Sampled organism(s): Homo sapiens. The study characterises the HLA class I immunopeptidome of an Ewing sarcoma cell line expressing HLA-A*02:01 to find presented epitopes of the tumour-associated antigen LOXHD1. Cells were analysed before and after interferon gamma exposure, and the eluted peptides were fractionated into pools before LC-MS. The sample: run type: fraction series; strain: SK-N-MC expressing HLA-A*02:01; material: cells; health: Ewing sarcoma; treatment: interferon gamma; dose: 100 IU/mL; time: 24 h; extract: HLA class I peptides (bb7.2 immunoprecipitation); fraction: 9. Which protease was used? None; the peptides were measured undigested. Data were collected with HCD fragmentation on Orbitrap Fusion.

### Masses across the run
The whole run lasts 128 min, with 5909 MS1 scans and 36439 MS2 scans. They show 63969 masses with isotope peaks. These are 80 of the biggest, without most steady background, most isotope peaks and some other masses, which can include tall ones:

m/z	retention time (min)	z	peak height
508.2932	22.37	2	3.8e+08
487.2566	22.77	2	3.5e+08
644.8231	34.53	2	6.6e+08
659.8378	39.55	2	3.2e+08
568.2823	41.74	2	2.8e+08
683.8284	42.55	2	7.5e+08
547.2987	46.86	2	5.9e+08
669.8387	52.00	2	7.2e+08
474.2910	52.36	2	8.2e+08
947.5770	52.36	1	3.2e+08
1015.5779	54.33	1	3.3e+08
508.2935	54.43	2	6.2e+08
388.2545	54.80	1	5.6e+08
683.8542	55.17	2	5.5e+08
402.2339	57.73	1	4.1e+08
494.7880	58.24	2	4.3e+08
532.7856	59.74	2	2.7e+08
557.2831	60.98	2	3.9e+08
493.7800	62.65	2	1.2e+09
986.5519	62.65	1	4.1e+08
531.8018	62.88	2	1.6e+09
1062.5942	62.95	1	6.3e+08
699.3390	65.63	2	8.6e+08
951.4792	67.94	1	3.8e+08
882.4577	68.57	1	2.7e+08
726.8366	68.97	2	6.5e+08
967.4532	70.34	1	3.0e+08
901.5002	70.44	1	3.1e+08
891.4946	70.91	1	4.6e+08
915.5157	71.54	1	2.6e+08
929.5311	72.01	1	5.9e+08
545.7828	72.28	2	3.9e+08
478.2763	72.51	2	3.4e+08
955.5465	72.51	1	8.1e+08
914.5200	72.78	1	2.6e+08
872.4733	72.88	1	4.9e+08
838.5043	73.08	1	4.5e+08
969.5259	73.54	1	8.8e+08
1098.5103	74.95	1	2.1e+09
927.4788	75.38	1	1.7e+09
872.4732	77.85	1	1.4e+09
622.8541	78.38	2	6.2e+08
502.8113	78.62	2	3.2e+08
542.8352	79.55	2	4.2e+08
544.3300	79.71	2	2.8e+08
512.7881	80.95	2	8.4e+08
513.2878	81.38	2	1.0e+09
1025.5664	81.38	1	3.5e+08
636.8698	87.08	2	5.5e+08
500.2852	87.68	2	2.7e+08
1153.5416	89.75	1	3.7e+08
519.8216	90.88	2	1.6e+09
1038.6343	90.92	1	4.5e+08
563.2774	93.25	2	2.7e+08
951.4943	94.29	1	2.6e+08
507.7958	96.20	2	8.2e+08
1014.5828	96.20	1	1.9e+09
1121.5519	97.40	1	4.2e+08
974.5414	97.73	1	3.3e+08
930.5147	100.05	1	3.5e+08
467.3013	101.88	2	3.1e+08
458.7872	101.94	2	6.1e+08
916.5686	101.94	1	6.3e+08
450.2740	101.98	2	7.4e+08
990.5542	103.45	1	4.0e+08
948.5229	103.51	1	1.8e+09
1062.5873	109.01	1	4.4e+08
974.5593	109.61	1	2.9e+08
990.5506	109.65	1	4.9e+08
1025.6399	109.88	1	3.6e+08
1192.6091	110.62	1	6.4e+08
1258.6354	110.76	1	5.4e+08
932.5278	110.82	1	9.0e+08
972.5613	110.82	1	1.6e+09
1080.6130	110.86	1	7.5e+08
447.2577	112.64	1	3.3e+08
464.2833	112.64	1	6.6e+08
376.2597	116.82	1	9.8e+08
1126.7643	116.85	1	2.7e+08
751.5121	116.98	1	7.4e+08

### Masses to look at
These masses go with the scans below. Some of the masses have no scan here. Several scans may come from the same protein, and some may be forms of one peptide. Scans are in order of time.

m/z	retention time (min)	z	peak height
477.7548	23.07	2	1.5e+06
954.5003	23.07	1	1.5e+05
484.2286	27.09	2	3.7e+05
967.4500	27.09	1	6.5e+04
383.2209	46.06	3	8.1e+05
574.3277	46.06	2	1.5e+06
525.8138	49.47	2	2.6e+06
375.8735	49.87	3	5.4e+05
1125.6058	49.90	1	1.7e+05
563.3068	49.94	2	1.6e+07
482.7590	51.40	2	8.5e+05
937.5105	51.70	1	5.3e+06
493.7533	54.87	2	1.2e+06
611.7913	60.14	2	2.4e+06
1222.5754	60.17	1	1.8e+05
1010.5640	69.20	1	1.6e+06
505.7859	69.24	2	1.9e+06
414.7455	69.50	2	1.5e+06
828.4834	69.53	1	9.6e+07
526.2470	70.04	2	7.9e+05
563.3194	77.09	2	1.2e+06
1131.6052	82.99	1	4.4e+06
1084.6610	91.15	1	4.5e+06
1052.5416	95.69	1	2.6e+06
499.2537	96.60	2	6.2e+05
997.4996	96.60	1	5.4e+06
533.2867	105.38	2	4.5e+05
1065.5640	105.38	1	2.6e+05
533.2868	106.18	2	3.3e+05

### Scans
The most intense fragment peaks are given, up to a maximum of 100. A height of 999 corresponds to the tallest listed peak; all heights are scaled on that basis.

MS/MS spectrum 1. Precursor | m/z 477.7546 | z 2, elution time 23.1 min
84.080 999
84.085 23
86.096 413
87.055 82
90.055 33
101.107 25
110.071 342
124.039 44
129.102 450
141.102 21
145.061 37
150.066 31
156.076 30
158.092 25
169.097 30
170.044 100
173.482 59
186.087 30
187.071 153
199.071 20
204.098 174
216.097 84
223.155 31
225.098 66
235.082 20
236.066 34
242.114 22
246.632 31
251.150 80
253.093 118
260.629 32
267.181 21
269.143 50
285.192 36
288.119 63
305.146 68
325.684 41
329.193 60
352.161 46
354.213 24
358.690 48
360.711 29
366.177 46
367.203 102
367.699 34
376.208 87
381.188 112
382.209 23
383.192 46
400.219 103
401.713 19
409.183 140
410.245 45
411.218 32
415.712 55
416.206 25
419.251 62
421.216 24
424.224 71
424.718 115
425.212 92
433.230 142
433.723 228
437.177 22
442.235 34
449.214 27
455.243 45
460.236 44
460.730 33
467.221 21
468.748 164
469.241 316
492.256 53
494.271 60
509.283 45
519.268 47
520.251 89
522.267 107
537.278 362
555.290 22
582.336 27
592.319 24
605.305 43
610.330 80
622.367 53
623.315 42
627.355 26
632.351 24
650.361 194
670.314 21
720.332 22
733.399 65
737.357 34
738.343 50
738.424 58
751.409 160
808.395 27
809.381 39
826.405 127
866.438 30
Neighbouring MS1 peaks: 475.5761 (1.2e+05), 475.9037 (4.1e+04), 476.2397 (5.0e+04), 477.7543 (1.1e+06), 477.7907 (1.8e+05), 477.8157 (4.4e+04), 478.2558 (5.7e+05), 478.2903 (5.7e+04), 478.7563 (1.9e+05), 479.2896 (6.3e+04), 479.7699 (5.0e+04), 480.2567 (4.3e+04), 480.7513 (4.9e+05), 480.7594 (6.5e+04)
Matched peaks: y1 at 90.055, y2 at 204.098, y3 at 305.146, y5 at 555.290, y6 at 670.314, y8 at 826.405, b3 at 285.192, b4 at 400.219, b5 at 537.278, b5(2+) at 269.143, b6 at 650.361, b6(2+) at 325.684, b7 at 751.409, b7(2+) at 376.208, b8(2+) at 433.230, y2-H2O at 186.087, y2-NH3 at 187.071, y3-NH3 at 288.119, y8-H2O at 808.395, y8-NH3 at 809.381, b2-NH3 at 169.097, b3-H2O at 267.181, b4-H2O at 382.209, b4-NH3 at 383.192, b5-H2O at 519.268, b5-NH3 at 520.251, b5-NH3(2+) at 260.629, b6-H2O at 632.351, b7-H2O at 733.399, b7-H2O(2+) at 367.203, b7-NH3(2+) at 367.699, b8-H2O(2+) at 424.224, b8-NH3(2+) at 424.718, a1 at 101.107, a5 at 509.283, a6 at 622.367, prec-H2O(2+) at 468.748, prec-NH3(2+) at 469.241, TN internal at 216.097, HL-CO internal at 223.155, DH-CO internal at 225.098, HL internal at 251.150, DH internal at 253.093, VDH internal at 352.161, DHL internal at 366.177, GVDH internal at 409.183, DHLT internal at 467.221, imm. K-NH3 at 84.080, imm. L/I at 86.096, imm. N at 87.055, imm. H at 110.071
Peptide: KGVDHLTNA - 0.99
From: Mitochondrial import receptor subunit TOM20 homolog (TOMM20, Q15388)

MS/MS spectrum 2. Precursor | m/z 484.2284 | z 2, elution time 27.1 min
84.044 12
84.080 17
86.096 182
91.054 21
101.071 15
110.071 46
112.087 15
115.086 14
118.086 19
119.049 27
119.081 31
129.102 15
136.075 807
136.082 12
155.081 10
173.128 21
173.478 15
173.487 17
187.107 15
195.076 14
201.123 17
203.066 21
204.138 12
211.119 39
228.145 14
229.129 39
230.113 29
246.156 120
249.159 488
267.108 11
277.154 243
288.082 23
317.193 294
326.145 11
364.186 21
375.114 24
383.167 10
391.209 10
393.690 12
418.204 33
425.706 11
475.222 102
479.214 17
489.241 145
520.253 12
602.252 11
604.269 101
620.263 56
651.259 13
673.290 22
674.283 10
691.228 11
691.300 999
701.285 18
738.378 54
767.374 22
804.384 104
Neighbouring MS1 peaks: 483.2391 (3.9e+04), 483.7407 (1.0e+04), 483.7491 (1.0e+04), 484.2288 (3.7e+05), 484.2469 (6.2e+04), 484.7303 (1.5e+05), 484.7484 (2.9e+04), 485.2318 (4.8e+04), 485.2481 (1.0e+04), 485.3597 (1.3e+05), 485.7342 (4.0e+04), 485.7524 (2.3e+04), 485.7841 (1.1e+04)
Matched peaks: y2 at 246.156, y3 at 317.193, y5 at 489.241, y6 at 604.269, y7 at 691.300, y8 at 804.384, b2 at 277.154, b3 at 364.186, b4 at 479.214, b6 at 651.259, y2-H2O at 228.145, y2-NH3 at 229.129, y7-H2O at 673.290, y8-H2O(2+) at 393.690, a2 at 249.159, prec-H2O(2+) at 475.222, LS-CO internal at 173.128, LS internal at 201.123, SD internal at 203.066, DGD internal at 288.082, SDGD internal at 375.114, imm. L/I at 86.096, imm. R-NH3 at 112.087, imm. Y at 136.075
Peptide: YLSDGDARA - 0.99
From: ATPase WRNIP1 (WRNIP1, Q96S55)

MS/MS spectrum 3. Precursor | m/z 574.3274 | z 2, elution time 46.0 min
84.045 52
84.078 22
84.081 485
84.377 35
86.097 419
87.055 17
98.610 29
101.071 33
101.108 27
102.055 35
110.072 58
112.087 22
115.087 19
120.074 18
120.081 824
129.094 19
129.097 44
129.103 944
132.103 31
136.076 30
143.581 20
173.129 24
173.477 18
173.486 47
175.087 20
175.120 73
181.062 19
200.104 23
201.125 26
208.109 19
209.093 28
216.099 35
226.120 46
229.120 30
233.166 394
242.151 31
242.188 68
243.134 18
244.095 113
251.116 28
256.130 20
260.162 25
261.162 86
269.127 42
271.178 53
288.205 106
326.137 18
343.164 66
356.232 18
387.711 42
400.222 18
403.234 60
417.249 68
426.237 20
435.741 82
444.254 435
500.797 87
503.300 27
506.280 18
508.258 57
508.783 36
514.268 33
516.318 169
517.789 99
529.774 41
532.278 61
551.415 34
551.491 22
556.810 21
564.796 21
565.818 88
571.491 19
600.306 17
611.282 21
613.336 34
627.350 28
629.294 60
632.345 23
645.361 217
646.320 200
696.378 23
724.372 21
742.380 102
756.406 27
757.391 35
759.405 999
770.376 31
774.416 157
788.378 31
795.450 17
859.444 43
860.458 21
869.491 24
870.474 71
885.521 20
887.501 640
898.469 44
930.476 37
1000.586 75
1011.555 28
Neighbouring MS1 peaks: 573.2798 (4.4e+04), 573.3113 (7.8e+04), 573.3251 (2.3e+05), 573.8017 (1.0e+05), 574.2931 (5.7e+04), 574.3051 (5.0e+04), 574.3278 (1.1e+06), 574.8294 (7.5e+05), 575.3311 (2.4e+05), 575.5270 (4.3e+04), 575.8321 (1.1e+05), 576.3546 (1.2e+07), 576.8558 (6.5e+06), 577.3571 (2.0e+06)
Matched peaks: y1 at 132.103, y2 at 288.205, y3 at 417.249, y4 at 516.318, y5 at 645.361, y6 at 759.405, y7 at 887.501, y7(2+) at 444.254, y8 at 1000.586, y8(2+) at 500.797, b2 at 261.162, b4 at 503.300, b5 at 632.345, b7 at 860.458, b8(2+) at 508.783, y2-NH3 at 271.178, y3-NH3 at 400.222, y5-H2O at 627.350, y6-NH3 at 742.380, y7-H2O at 869.491, y7-NH3 at 870.474, y7-NH3(2+) at 435.741, a2 at 233.166, prec-NH3(2+) at 565.818, EV-CO internal at 201.125, NE-CO internal at 216.099, EV internal at 229.120, LK internal at 242.188, NE internal at 244.095, NEV internal at 343.164, LKN internal at 356.232, EVER internal at 514.268, imm. E-H2O at 84.045, imm. K-NH3 at 84.081, imm. L/I at 86.097, imm. N at 87.055, imm. K at 101.108, imm. E at 102.055, imm. R-NH3 at 112.087, imm. F at 120.081
Peptide: FLKNEVERL - 0.99
From: Coiled-coil domain-containing protein 6 (CCDC6, Q16204)

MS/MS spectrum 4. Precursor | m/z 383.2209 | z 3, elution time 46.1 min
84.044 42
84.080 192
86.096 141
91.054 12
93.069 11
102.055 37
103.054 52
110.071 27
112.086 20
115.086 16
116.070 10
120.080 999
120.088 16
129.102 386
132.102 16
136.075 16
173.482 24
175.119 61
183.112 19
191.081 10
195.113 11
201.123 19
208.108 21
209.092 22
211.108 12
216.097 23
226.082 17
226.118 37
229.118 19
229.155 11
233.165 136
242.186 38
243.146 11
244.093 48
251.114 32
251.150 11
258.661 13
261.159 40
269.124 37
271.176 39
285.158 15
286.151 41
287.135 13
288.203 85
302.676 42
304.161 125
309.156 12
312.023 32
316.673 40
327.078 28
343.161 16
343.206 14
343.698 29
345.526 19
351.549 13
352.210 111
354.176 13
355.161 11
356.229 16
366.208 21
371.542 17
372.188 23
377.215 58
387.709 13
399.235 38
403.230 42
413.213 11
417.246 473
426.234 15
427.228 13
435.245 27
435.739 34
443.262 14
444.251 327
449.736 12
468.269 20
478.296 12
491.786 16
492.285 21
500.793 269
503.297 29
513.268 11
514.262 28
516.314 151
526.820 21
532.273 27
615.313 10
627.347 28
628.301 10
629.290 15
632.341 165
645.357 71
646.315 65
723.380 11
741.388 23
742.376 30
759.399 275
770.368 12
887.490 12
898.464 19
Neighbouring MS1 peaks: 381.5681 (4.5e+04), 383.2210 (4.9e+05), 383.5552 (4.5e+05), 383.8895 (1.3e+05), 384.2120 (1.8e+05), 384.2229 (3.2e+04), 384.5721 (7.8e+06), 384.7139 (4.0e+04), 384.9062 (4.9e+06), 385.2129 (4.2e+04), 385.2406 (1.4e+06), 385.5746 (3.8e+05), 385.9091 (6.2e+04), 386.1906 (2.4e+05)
The same neutral mass as scan 3, in a different charge state and at about the same time. Shared peaks include that scan's y2, y3, y4, y5, y6, y7, y7(2+) and y8(2+).
Matched peaks: y1 at 132.102, y2 at 288.203, y3 at 417.246, y4 at 516.314, y4(2+) at 258.661, y5 at 645.357, y6 at 759.399, y7 at 887.490, y7(2+) at 444.251, y8(2+) at 500.793, b2 at 261.159, b4 at 503.297, b5 at 632.341, b5(2+) at 316.673, b6(2+) at 366.208, y2-NH3 at 271.176, y3-H2O at 399.235, y5-H2O at 627.347, y6-H2O at 741.388, y6-NH3 at 742.376, y7-H2O(2+) at 435.245, y7-NH3(2+) at 435.739, y8-H2O(2+) at 491.786, y8-NH3(2+) at 492.285, b2-H2O at 243.146, b5-NH3 at 615.313, a2 at 233.165, prec-H2O(3+) at 377.215, EV-CO internal at 201.123, EV-H2O internal at 211.108, NE-CO internal at 216.097, NE-H2O internal at 226.082, EV internal at 229.118, LK internal at 242.186, NE internal at 244.093, ER internal at 286.151, NEV internal at 343.161, KNE-H2O internal at 354.176, LKN internal at 356.229, KNE internal at 372.188, EVER internal at 514.262, imm. E-H2O at 84.044, imm. K-NH3 at 84.080, imm. L/I at 86.096, imm. E at 102.055, imm. R-NH3 at 112.086, imm. F at 120.080
Peptide: FLKNEVERL - 0.99
From: Coiled-coil domain-containing protein 6 (CCDC6, Q16204)

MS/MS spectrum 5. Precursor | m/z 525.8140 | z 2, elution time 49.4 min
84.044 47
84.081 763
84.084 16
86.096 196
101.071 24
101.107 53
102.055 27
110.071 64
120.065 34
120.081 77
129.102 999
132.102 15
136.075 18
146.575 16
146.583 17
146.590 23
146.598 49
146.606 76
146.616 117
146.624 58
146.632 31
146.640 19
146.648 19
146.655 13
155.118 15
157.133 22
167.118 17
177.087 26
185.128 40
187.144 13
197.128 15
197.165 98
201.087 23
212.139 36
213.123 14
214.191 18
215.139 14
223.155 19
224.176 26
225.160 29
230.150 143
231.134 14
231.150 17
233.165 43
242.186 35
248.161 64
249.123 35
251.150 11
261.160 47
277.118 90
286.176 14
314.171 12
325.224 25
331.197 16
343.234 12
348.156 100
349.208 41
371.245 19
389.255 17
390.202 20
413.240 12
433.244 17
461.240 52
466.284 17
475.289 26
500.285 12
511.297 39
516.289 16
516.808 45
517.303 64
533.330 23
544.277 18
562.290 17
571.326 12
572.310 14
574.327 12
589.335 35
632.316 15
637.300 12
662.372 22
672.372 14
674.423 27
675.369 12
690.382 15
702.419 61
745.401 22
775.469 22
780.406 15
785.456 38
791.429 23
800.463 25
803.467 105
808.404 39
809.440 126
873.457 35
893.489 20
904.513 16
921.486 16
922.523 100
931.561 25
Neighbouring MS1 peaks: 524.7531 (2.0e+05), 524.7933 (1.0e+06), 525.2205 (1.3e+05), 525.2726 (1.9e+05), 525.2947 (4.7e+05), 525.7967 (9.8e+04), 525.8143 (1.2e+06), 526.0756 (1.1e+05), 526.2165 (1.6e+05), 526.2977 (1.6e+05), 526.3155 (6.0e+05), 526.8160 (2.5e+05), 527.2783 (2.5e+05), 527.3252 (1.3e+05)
Matched peaks: y1 at 120.065, y2 at 248.161, y3 at 349.208, y5 at 533.330, y6 at 662.372, y7 at 809.440, y8 at 922.523, b2 at 242.186, b3 at 389.255, b5 at 589.335, b6 at 702.419, b7 at 803.467, b8 at 931.561, b8(2+) at 466.284, y1-H2O at 102.055, y2-H2O at 230.150, y2-NH3 at 231.134, y3-H2O at 331.197, y7-H2O at 791.429, y8-H2O at 904.513, b2-H2O at 224.176, b2-NH3 at 225.160, b3-H2O at 371.245, b4-H2O at 500.285, b5-H2O at 571.326, b5-NH3 at 572.310, b7-H2O at 785.456, a1 at 101.107, a2 at 214.191, a6 at 674.423, a7 at 775.469, prec-H2O(2+) at 516.808, prec-NH3(2+) at 517.303, ALT internal at 286.176, EAL internal at 314.171, LTK-H2O internal at 325.224, LTK internal at 343.234, FEA internal at 348.156, LFE internal at 390.202, LFEA internal at 461.240, imm. E-H2O at 84.044, imm. K-NH3 at 84.081, imm. L/I at 86.096, imm. F at 120.081
Peptide: KLFEALTKT - 0.99
From: tRNA pseudouridine(38/39) synthase (PUS3, Q9BZE2)

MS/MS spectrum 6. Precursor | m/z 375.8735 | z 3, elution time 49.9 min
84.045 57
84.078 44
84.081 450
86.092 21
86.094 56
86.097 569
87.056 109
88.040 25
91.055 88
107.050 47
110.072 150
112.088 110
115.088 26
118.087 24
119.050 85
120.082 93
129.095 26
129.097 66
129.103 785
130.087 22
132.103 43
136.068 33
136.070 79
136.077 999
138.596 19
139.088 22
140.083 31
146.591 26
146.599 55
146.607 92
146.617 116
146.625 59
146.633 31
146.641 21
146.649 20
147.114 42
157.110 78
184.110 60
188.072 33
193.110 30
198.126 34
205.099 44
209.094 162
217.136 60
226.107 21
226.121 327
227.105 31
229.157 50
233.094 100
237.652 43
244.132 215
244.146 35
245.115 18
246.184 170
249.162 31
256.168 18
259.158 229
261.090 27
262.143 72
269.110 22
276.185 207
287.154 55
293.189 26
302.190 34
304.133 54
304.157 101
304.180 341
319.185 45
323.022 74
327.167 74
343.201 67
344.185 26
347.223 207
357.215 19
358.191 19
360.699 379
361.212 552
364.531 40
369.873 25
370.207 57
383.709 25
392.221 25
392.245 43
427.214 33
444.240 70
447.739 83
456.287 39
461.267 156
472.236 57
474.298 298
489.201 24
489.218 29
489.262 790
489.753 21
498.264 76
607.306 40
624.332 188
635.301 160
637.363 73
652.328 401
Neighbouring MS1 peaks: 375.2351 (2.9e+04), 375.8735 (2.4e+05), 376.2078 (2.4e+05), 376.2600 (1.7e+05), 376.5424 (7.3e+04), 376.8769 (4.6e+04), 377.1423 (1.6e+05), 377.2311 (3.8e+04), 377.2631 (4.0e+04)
Matched peaks: y1 at 118.087, y2 at 246.184, y3 at 361.212, y4 at 474.298, y4(2+) at 237.652, y5 at 637.363, y5(2+) at 319.185, b2 at 304.180, b4 at 489.262, b5 at 652.328, y2-NH3 at 229.157, y3-H2O at 343.201, y3-NH3 at 344.185, y4-H2O at 456.287, b2-NH3 at 287.154, b3-NH3 at 358.191, b4-NH3 at 472.236, b5-NH3 at 635.301, a2 at 276.185, a3 at 347.223, a4 at 461.267, a5 at 624.332, prec-H2O(3+) at 369.873, DK internal at 244.132, IDK internal at 357.215, imm. K-NH3 at 84.081, imm. L/I at 86.097, imm. N at 87.056, imm. D at 88.040, imm. R-NH3 at 112.088, imm. F at 120.082, imm. Y at 136.077
Peptide: RFANYIDKV - 0.99
From: Vimentin (VIM, P08670)

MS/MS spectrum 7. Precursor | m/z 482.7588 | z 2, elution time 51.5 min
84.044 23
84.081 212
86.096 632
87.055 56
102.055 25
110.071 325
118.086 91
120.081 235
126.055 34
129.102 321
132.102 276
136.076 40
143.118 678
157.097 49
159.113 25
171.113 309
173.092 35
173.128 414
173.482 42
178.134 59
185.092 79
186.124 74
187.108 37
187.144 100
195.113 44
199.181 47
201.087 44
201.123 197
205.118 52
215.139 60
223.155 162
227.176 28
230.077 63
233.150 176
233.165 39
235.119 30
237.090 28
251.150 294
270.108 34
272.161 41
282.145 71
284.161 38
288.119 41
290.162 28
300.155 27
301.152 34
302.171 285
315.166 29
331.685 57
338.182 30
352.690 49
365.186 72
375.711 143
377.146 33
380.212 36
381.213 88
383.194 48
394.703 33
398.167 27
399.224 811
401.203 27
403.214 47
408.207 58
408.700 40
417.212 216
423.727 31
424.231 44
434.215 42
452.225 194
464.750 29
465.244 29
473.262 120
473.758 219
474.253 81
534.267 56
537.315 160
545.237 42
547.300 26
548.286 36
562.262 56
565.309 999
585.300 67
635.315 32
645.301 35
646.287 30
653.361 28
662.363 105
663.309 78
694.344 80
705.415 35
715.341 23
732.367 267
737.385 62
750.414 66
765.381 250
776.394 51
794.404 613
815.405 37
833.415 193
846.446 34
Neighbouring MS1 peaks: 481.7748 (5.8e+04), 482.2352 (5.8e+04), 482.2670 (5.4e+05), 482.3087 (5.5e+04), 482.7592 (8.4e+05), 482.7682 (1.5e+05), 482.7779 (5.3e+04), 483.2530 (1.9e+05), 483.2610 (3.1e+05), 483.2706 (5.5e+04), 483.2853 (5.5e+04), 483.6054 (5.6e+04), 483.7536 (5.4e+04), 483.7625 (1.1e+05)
Matched peaks: y1 at 132.102, y2 at 233.150, y6 at 737.385, y7 at 794.404, b2 at 171.113, b6 at 585.300, b7 at 732.367, b8 at 833.415, b8(2+) at 417.212, y2-H2O at 215.139, y7-H2O at 776.394, b7-NH3 at 715.341, b8-H2O at 815.405, b8-H2O(2+) at 408.207, b8-NH3(2+) at 408.700, a2 at 143.118, prec-H2O(2+) at 473.758, GKD internal at 301.152, DNF internal at 377.146, imm. K-NH3 at 84.081, imm. L/I at 86.096, imm. N at 87.055, imm. F at 120.081
Peptide: AVGKDNFTL - 0.99
From: Dihydropyrimidinase-related protein 2 (DPYSL2, Q16555) (or a close relative)
Looks chimeric with: SLAESIKSM (2+), giving b2 at 201.123, y2 at 237.090, b3 at 272.161, y3 at 365.186, b4 at 401.203, y6 at 694.344, y7 at 765.381

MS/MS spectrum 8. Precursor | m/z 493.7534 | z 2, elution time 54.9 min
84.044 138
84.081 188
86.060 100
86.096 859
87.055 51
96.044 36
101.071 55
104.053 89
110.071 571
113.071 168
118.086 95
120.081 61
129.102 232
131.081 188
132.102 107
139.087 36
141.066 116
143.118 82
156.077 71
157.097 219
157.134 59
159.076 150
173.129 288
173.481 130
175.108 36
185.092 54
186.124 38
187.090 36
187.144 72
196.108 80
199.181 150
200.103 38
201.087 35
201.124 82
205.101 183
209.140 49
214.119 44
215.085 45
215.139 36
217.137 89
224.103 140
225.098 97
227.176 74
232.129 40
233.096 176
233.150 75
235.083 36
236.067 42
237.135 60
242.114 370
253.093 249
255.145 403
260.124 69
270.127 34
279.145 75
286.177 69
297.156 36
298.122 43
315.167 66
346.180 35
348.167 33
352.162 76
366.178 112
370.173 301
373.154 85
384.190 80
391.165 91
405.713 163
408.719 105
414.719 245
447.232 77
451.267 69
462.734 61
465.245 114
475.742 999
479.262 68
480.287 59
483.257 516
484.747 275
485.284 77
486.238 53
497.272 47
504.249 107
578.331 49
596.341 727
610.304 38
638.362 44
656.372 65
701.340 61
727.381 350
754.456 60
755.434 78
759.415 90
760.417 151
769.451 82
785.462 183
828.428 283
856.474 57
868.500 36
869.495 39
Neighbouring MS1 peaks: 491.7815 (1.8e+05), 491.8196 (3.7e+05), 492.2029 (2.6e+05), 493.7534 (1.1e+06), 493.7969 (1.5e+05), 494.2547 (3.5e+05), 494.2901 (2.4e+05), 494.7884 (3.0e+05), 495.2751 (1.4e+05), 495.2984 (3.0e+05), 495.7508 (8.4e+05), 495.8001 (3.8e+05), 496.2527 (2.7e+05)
Matched peaks: y1 at 118.086, y2 at 255.145, y3 at 370.173, y4 at 483.257, y5 at 596.341, y6 at 727.381, y7 at 828.428, y7(2+) at 414.719, y8(2+) at 465.245, b2 at 159.076, b3 at 260.124, b4 at 391.165, b5 at 504.249, y2-H2O at 237.135, y3-H2O at 352.162, y5-H2O at 578.331, y7-H2O(2+) at 405.713, b2-H2O at 141.066, b3-H2O at 242.114, b4-H2O at 373.154, b5-H2O at 486.238, a2 at 131.081, a3 at 232.129, prec-H2O(2+) at 484.747, II-CO internal at 199.181, TM-CO internal at 205.101, TM-H2O internal at 215.085, DH-CO internal at 225.098, II internal at 227.176, TM internal at 233.096, DH internal at 253.093, TMI internal at 346.180, IDH internal at 366.178, IIDH internal at 479.262, imm. L/I at 86.096, imm. M at 104.053, imm. H at 110.071
Peptide: GTTMIIDHV - 0.60 / GTTMILDHV - 0.35
From: Dihydropyrimidinase-related protein 2 (DPYSL2, Q16555) (or a close relative)
Looks chimeric with: SLNGRIINV (2+), giving b2 at 201.124, b3 at 315.167, b7 at 754.456, y7 at 785.462, b8 at 868.500

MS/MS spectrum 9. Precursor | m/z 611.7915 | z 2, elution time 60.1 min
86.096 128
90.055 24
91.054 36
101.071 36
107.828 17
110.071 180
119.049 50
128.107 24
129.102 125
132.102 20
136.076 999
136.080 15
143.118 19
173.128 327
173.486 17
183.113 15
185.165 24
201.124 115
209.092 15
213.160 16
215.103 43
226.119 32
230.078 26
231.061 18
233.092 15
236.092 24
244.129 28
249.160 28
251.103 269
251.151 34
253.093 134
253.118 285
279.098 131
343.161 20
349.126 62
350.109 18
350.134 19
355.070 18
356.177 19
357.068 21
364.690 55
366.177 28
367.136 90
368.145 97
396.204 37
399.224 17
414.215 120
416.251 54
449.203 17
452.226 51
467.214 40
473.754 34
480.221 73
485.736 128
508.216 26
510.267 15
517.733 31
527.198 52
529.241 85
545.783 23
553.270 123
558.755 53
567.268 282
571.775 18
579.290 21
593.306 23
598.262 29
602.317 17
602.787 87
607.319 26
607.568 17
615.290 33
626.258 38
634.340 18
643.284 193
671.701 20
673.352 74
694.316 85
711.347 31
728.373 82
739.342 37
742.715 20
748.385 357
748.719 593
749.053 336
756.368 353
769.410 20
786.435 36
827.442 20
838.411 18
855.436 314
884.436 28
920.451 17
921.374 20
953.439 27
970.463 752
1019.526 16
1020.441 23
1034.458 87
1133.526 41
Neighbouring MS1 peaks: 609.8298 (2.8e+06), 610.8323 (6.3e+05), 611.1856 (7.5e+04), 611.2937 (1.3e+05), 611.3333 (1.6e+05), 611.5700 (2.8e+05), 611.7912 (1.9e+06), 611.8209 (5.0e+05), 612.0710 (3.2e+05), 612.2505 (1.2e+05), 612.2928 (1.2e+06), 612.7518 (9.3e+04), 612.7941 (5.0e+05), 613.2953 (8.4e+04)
Matched peaks: y1 at 90.055, y2 at 253.118, y3 at 368.145, y4 at 467.214, b3 at 414.215, b4 at 529.241, b5 at 643.284, b6 at 756.368, b7 at 855.436, b8 at 970.463, b8(2+) at 485.736, b9 at 1133.526, b9(2+) at 567.268, y3-H2O at 350.134, y4-H2O at 449.203, b3-H2O at 396.204, b5-NH3 at 626.258, b6-NH3 at 739.342, b7-NH3 at 838.411, b8-NH3 at 953.439, b9-NH3(2+) at 558.755, a2 at 249.160, a5 at 615.290, a6 at 728.373, a7 at 827.442, prec-H2O(2+) at 602.787, IV-CO internal at 185.165, IV internal at 213.160, VD internal at 215.103, DN internal at 230.078, DY-CO internal at 251.103, LH internal at 251.151, HD internal at 253.093, DY internal at 279.098, DNI internal at 343.161, LHD internal at 366.177, HDN internal at 367.136, LHDN internal at 480.221, imm. L/I at 86.096, imm. H at 110.071, imm. Y at 136.076
Peptide: YLHDNIVDYA - 0.99
From: 5-phosphohydroxy-L-lysine phospho-lyase (PHYKPL, Q8IUZ5)

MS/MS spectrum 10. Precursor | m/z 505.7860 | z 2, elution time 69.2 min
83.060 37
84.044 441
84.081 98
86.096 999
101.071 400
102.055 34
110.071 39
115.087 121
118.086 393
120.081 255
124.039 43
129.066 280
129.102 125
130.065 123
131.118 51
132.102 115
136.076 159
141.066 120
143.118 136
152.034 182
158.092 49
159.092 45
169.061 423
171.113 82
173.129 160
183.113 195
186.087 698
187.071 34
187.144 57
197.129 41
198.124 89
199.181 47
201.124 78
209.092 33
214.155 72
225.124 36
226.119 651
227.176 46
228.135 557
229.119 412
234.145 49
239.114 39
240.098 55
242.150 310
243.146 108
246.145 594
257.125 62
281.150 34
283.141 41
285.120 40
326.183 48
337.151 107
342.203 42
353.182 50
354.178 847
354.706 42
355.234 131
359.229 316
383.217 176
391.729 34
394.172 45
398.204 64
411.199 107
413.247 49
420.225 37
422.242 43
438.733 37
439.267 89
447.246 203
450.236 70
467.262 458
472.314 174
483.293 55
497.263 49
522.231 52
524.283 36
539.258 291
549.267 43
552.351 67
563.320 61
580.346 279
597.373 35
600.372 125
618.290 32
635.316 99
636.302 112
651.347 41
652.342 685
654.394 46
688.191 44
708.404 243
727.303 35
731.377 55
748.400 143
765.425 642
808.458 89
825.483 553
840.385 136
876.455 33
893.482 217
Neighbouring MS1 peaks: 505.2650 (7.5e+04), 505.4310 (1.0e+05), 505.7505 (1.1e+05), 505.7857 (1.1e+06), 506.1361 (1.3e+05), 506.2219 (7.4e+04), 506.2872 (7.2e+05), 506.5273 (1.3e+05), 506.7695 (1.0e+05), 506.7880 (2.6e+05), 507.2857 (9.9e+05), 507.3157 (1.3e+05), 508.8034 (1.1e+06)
Matched peaks: y1 at 118.086, y2 at 246.145, y3 at 359.229, y4 at 472.314, y5 at 600.372, y7 at 825.483, b2 at 186.087, b3 at 283.141, b4 at 411.199, b5 at 539.258, b6 at 652.342, b7 at 765.425, b8 at 893.482, y2-H2O at 228.135, y2-NH3 at 229.119, y3-NH3 at 342.203, y7-NH3 at 808.458, b2-NH3 at 169.061, b4-NH3 at 394.172, b5-NH3 at 522.231, b6-NH3 at 635.316, b7-NH3 at 748.400, b8-NH3 at 876.455, a2 at 158.092, QP-CO internal at 198.124, LL-CO internal at 199.181, QL-CO internal at 214.155, QP internal at 226.119, LL internal at 227.176, QL internal at 242.150, QQ internal at 257.125, QPQ internal at 354.178, QLL internal at 355.234, PQQL internal at 467.262, QQLL internal at 483.293, PQQLL internal at 580.346, PQQLLQ internal at 708.404, imm. Q-NH3 at 84.044, imm. L/I at 86.096, imm. Q at 101.071
Peptide: GQPQQLLQV - 0.99
From: Mitochondrial import receptor subunit TOM20 homolog (TOMM20, Q15388)

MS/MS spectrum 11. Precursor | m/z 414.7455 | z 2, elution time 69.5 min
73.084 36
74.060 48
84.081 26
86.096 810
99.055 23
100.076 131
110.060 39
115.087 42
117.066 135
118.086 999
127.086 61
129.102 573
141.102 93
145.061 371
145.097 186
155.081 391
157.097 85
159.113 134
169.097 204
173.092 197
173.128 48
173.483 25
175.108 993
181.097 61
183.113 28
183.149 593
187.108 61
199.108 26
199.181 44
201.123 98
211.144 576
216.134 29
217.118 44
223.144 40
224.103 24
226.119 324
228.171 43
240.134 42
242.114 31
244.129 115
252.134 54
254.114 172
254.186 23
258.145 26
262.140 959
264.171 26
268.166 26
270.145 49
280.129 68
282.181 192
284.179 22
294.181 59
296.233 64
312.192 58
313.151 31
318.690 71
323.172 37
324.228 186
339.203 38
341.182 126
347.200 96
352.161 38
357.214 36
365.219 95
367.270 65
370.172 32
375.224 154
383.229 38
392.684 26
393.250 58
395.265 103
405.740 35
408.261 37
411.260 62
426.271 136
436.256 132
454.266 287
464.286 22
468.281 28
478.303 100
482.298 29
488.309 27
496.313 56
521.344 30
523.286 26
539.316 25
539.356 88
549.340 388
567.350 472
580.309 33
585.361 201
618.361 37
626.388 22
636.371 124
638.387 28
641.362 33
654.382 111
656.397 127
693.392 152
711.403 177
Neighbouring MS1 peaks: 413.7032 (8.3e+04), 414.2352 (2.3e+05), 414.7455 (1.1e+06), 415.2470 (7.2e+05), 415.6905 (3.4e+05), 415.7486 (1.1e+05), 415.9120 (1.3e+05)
Matched peaks: y1 at 118.086, y2 at 175.108, y3 at 262.140, y4 at 375.224, y5 at 488.309, y6 at 585.361, y7 at 656.397, b2 at 173.092, b3 at 244.129, b4 at 341.182, b5 at 454.266, b6 at 567.350, b7 at 654.382, b8 at 711.403, y1-H2O at 100.076, y2-H2O at 157.097, y4-H2O at 357.214, y7-H2O at 638.387, b2-H2O at 155.081, b3-H2O at 226.119, b4-H2O at 323.172, b5-H2O at 436.256, b6-H2O at 549.340, b7-H2O at 636.371, b8-H2O at 693.392, a2 at 145.097, a3 at 216.134, a5 at 426.271, a6 at 539.356, a7 at 626.388, prec-H2O(2+) at 405.740, SG-CO internal at 117.066, AP-CO internal at 141.102, SG internal at 145.061, AP internal at 169.097, IS-CO internal at 173.128, IS-H2O internal at 183.113, PL-CO internal at 183.149, IS internal at 201.123, PL internal at 211.144, ISG-H2O internal at 240.134, TAP-H2O internal at 252.134, ISG internal at 258.145, TAP internal at 270.145, APL internal at 282.181, PLI internal at 324.228, TAPL internal at 383.229, APLI internal at 395.265, PLIS internal at 411.260, PLISG internal at 468.281, imm. T at 74.060, imm. L/I at 86.096
Peptide: ATAPLISGV - 0.99
From: Protein transport protein Sec24B (SEC24B, O95487)

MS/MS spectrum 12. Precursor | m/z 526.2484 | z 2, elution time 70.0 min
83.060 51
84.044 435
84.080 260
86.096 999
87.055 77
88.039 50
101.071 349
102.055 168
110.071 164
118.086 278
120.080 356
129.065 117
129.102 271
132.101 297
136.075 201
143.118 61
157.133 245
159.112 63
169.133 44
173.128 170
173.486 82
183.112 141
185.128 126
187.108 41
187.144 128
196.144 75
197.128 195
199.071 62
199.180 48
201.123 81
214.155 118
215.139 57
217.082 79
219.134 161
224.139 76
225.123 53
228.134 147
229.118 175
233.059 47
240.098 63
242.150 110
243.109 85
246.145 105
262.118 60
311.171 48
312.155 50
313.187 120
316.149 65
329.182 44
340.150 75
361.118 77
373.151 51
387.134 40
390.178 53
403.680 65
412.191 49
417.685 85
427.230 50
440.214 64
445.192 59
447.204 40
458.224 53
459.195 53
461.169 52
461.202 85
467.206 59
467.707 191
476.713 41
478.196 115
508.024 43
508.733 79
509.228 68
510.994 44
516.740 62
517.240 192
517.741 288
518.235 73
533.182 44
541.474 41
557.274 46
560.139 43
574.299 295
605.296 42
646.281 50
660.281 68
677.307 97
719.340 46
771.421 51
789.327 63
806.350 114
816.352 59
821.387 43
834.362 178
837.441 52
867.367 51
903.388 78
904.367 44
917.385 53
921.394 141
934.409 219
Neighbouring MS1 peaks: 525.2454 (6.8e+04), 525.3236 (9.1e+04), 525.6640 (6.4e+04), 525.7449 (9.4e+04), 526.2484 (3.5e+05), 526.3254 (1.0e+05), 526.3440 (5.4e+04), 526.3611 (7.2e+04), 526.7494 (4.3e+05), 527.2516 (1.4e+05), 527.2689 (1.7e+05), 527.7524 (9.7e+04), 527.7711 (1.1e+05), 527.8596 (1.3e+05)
Matched peaks: y1 at 118.086, y2 at 246.145, y4 at 478.196, y7 at 867.367, b2 at 185.128, b3 at 313.187, b4 at 427.230, b5 at 574.299, b6 at 677.307, b7 at 806.350, b8 at 934.409, y2-H2O at 228.134, y2-NH3 at 229.118, y4-NH3 at 461.169, b5-NH3 at 557.274, b6-NH3 at 660.281, b7-NH3 at 789.327, b8-NH3 at 917.385, a2 at 157.133, prec-H2O(2+) at 517.240, CEQ internal at 361.118, QNF internal at 390.178, imm. E-H2O at 84.044, imm. L/I at 86.096, imm. N at 87.055, imm. Q at 101.071, imm. E at 102.055, imm. F at 120.080
Peptide: AIQNFCEQV - 0.99
From: ADP-ribosylation factor-binding protein GGA2 (GGA2, Q9UJY4)
Looks chimeric with: QLSEFNDSL (2+), giving y1 at 132.101, y2 at 219.134, b2 at 242.150, b3 at 329.182, b4 at 458.224, b5 at 605.296, b6 at 719.340, b7 at 834.362, b8 at 921.394

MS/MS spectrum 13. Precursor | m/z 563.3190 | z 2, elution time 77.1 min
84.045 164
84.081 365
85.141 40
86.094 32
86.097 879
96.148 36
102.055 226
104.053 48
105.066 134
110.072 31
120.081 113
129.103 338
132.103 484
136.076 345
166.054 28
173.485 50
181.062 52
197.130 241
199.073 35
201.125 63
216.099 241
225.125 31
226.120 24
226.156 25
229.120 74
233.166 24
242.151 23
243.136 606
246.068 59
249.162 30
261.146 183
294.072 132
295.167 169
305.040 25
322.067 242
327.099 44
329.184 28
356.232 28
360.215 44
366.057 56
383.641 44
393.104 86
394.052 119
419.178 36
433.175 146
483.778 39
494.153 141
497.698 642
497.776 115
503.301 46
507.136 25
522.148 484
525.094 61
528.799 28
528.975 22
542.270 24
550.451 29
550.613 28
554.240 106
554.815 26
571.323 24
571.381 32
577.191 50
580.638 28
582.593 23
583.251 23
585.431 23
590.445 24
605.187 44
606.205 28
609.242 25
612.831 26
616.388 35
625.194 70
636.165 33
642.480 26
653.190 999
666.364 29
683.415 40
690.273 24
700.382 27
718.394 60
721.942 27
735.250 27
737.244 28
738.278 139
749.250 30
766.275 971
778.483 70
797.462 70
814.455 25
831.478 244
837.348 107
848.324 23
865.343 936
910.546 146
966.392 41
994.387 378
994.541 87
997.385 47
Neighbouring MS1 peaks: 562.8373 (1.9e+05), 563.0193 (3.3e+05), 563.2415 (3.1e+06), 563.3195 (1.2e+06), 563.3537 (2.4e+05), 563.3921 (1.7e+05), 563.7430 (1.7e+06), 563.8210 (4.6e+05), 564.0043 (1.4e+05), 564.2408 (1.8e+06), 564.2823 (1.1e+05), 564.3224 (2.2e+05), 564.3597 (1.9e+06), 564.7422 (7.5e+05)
Matched peaks: y1 at 132.103, y2 at 295.167, y5 at 683.415, y6 at 797.462, y7 at 910.546, b2 at 216.099, b3 at 329.184, b5 at 571.323, b6 at 718.394, b7 at 831.478, b8 at 994.541, b8(2+) at 497.776, b2-NH3 at 199.073, b6-H2O at 700.382, b7-NH3 at 814.455, prec-NH3(2+) at 554.815, INK internal at 356.232, INKF internal at 503.301, imm. Q-NH3 at 84.045, imm. K-NH3 at 84.081, imm. L/I at 86.097, imm. F at 120.081, imm. Y at 136.076
Peptide: SQINKFLYL - 0.99
From: Autophagy-related protein 2 homolog A (ATG2A, Q2TAZ0)

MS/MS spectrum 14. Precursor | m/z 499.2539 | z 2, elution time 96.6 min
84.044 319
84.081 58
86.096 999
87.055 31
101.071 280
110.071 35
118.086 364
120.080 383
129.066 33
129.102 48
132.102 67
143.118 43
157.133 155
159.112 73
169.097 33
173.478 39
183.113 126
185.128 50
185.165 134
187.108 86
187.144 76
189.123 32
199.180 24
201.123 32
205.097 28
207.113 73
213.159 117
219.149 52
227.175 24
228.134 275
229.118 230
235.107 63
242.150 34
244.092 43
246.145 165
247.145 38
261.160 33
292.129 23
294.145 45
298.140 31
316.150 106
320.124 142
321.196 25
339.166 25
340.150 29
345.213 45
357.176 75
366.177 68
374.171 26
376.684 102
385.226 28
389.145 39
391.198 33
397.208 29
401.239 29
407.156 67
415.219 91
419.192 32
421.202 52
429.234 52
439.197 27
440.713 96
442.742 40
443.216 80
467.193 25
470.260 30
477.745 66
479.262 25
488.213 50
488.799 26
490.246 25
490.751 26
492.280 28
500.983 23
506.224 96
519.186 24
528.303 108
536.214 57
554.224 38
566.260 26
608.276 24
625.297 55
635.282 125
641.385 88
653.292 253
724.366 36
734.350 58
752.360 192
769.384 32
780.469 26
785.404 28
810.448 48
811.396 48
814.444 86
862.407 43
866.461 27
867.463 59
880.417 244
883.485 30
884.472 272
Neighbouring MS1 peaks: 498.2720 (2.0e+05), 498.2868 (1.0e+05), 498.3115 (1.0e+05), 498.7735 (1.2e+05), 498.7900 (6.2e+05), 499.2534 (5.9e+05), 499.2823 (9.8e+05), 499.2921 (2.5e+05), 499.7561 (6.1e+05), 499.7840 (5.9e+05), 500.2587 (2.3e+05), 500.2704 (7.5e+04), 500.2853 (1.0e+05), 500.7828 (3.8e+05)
Matched peaks: y1 at 118.086, y2 at 246.145, y3 at 345.213, y4 at 492.280, y7 at 811.396, b2 at 187.108, b4 at 391.198, b5 at 506.224, b6 at 653.292, b7 at 752.360, b8 at 880.417, y2-H2O at 228.134, y2-NH3 at 229.118, b2-H2O at 169.097, b5-H2O at 488.213, b6-H2O at 635.282, b7-H2O at 734.350, b8-H2O at 862.407, a2 at 159.112, a6 at 625.297, a7 at 724.366, prec-H2O(2+) at 490.246, SFG internal at 292.129, FGD internal at 320.124, SFGD internal at 407.156, GDFV internal at 419.192, FGDF internal at 467.193, imm. Q-NH3 at 84.044, imm. Q at 101.071, imm. F at 120.080, prec-H2O(2+)+i at 490.751
Peptide: VSFGDFVQV - 0.99
From: Syntaxin-binding protein 4 (STXBP4, Q6ZWJ1)

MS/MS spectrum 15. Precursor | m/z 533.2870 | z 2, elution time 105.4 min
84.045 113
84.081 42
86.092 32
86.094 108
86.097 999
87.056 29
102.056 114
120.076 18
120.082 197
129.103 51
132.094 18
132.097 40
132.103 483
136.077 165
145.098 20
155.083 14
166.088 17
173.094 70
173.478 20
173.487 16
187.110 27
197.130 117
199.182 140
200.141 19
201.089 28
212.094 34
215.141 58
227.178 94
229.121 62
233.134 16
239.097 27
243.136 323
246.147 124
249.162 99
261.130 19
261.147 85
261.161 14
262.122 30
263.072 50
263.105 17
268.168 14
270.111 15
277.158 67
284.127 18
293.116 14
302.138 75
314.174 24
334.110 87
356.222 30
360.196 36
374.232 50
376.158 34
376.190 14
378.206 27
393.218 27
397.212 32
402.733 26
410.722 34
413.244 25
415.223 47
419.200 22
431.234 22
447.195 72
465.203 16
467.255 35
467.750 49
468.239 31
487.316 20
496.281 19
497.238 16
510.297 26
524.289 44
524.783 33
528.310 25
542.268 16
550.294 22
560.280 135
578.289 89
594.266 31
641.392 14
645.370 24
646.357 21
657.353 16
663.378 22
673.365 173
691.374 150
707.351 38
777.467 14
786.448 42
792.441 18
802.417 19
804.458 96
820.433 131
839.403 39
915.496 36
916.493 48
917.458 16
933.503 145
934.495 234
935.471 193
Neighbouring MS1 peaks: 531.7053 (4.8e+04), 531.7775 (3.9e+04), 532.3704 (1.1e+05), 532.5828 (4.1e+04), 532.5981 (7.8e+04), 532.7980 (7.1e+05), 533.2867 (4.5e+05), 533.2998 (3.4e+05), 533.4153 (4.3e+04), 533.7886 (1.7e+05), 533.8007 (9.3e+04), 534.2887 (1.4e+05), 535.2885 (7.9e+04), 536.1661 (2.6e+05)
Matched peaks: y1 at 132.103, y2 at 246.147, y3 at 393.218, y7 at 839.403, b2 at 227.178, b4 at 413.244, b5 at 560.280, b6 at 673.365, b7 at 820.433, y2-NH3 at 229.121, y3-NH3 at 376.190, y8-NH3 at 935.471, b5-CH4SO at 496.281, b5-H2O at 542.268, b7-H2O at 802.417, b8-NH3 at 917.458, a2 at 199.182, a6 at 645.370, a7 at 792.441, prec-H2O(2+) at 524.289, M[+15.9949]L-CO internal at 233.134, M[+15.9949]L internal at 261.130, LF internal at 261.161, FN internal at 262.122, DM[+15.9949] internal at 263.072, ADM[+15.9949] internal at 334.110, DM[+15.9949]L internal at 376.158, IADM[+15.9949] internal at 447.195, imm. L/I at 86.097, imm. N at 87.056, imm. F at 120.082
Peptide: IIADM[+15.9949]LFNL - 0.99
From: Etoposide-induced protein 2.4 homolog (EI24, O14681)

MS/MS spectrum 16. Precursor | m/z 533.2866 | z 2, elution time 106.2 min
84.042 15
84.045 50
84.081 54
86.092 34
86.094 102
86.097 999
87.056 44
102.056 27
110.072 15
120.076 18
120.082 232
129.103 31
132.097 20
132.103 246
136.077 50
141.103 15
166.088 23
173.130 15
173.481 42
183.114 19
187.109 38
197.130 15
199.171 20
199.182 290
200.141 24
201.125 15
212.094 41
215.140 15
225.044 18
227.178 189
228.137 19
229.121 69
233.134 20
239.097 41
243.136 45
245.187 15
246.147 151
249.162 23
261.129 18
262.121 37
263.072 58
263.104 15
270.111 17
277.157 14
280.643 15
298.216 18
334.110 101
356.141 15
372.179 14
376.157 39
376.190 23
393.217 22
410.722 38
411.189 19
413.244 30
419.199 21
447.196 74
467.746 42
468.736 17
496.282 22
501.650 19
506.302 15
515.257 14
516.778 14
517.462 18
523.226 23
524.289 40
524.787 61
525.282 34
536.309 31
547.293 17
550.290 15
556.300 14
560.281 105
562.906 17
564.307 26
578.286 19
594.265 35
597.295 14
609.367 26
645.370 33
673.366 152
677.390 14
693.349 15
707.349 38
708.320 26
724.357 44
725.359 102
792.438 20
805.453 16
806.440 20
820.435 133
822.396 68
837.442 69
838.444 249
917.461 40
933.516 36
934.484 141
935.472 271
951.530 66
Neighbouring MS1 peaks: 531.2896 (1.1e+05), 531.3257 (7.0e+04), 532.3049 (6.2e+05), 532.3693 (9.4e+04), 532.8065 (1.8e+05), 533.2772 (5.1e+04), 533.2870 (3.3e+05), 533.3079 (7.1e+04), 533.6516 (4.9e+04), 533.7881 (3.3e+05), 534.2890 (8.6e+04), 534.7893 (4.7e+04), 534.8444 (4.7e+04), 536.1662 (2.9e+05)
The same precursor as scan 15. Recurring here: that scan's b2, b4, b5, b6, b7, y1, y2 and y3.
Matched peaks: y1 at 132.103, y2 at 246.147, y3 at 393.217, y4 at 506.302, b2 at 227.178, b3 at 298.216, b4 at 413.244, b5 at 560.281, b6 at 673.366, b7 at 820.435, b8 at 934.484, y2-H2O at 228.137, y2-NH3 at 229.121, y3-NH3 at 376.190, y8-NH3 at 935.472, b5-CH4SO at 496.282, b6-CH4SO at 609.367, b8-NH3 at 917.461, a2 at 199.182, a6 at 645.370, a7 at 792.438, prec-H2O(2+) at 524.289, M[+15.9949]L-CO internal at 233.134, M[+15.9949]L internal at 261.129, FN internal at 262.121, DM[+15.9949] internal at 263.072, ADM[+15.9949] internal at 334.110, DM[+15.9949]L internal at 376.157, IADM[+15.9949] internal at 447.196, DM[+15.9949]LF internal at 523.226, imm. L/I at 86.097, imm. N at 87.056, imm. F at 120.082
Peptide: IIADM[+15.9949]LFNL - 0.99
From: Etoposide-induced protein 2.4 homolog (EI24, O14681)

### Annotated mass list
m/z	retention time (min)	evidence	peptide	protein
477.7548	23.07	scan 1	KGVDHLTNA	TOMM20
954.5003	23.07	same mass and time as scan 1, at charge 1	KGVDHLTNA	TOMM20
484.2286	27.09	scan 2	YLSDGDARA	WRNIP1
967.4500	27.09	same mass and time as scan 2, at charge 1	YLSDGDARA	WRNIP1
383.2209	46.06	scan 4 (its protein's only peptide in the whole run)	FLKNEVERL	CCDC6 (rests on one peptide)
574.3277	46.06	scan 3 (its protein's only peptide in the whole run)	FLKNEVERL	CCDC6 (rests on one peptide)
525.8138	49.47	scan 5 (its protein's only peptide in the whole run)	KLFEALTKT	PUS3 (rests on one peptide)
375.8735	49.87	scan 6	RFANYIDKV	VIM
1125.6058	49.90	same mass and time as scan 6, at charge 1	RFANYIDKV	VIM
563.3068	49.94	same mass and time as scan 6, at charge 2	RFANYIDKV	VIM
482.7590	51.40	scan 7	AVGKDNFTL	DPYSL2 (or a close relative)
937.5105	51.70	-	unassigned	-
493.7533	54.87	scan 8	GTTMIIDHV (I or L uncertain)	DPYSL2 (or a close relative)
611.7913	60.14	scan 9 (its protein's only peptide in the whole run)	YLHDNIVDYA	PHYKPL (rests on one peptide)
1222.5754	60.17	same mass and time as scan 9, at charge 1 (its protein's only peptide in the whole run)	YLHDNIVDYA	PHYKPL (rests on one peptide)
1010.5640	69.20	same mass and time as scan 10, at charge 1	GQPQQLLQV	TOMM20
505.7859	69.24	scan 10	GQPQQLLQV	TOMM20
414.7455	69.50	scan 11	ATAPLISGV	SEC24B
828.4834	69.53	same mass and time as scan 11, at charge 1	ATAPLISGV	SEC24B
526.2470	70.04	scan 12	AIQNFCEQV	GGA2
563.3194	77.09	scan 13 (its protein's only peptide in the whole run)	SQINKFLYL	ATG2A (rests on one peptide)
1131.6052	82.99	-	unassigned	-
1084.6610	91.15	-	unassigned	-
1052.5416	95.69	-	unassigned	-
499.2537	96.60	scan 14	VSFGDFVQV	STXBP4
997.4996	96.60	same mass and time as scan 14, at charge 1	VSFGDFVQV	STXBP4
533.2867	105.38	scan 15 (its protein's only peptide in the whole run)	IIADM[+15.9949]LFNL	EI24 (rests on one peptide)
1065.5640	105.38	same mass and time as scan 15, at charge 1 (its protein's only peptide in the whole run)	IIADM[+15.9949]LFNL	EI24 (rests on one peptide)
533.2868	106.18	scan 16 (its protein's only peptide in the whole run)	IIADM[+15.9949]LFNL	EI24 (rests on one peptide)

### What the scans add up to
- Scans 1 and 10: 2 peptides of Mitochondrial import receptor subunit TOM20 homolog (TOMM20, Q15388). These scans cover residues 88-96 and 101-109 of its 145 residues.
- Scans 7 and 8: 2 peptides of Dihydropyrimidinase-related protein 2 (DPYSL2, Q16555). These scans cover residues 100-108 and 342-350 of its 572 residues. Each could also come from a close relative.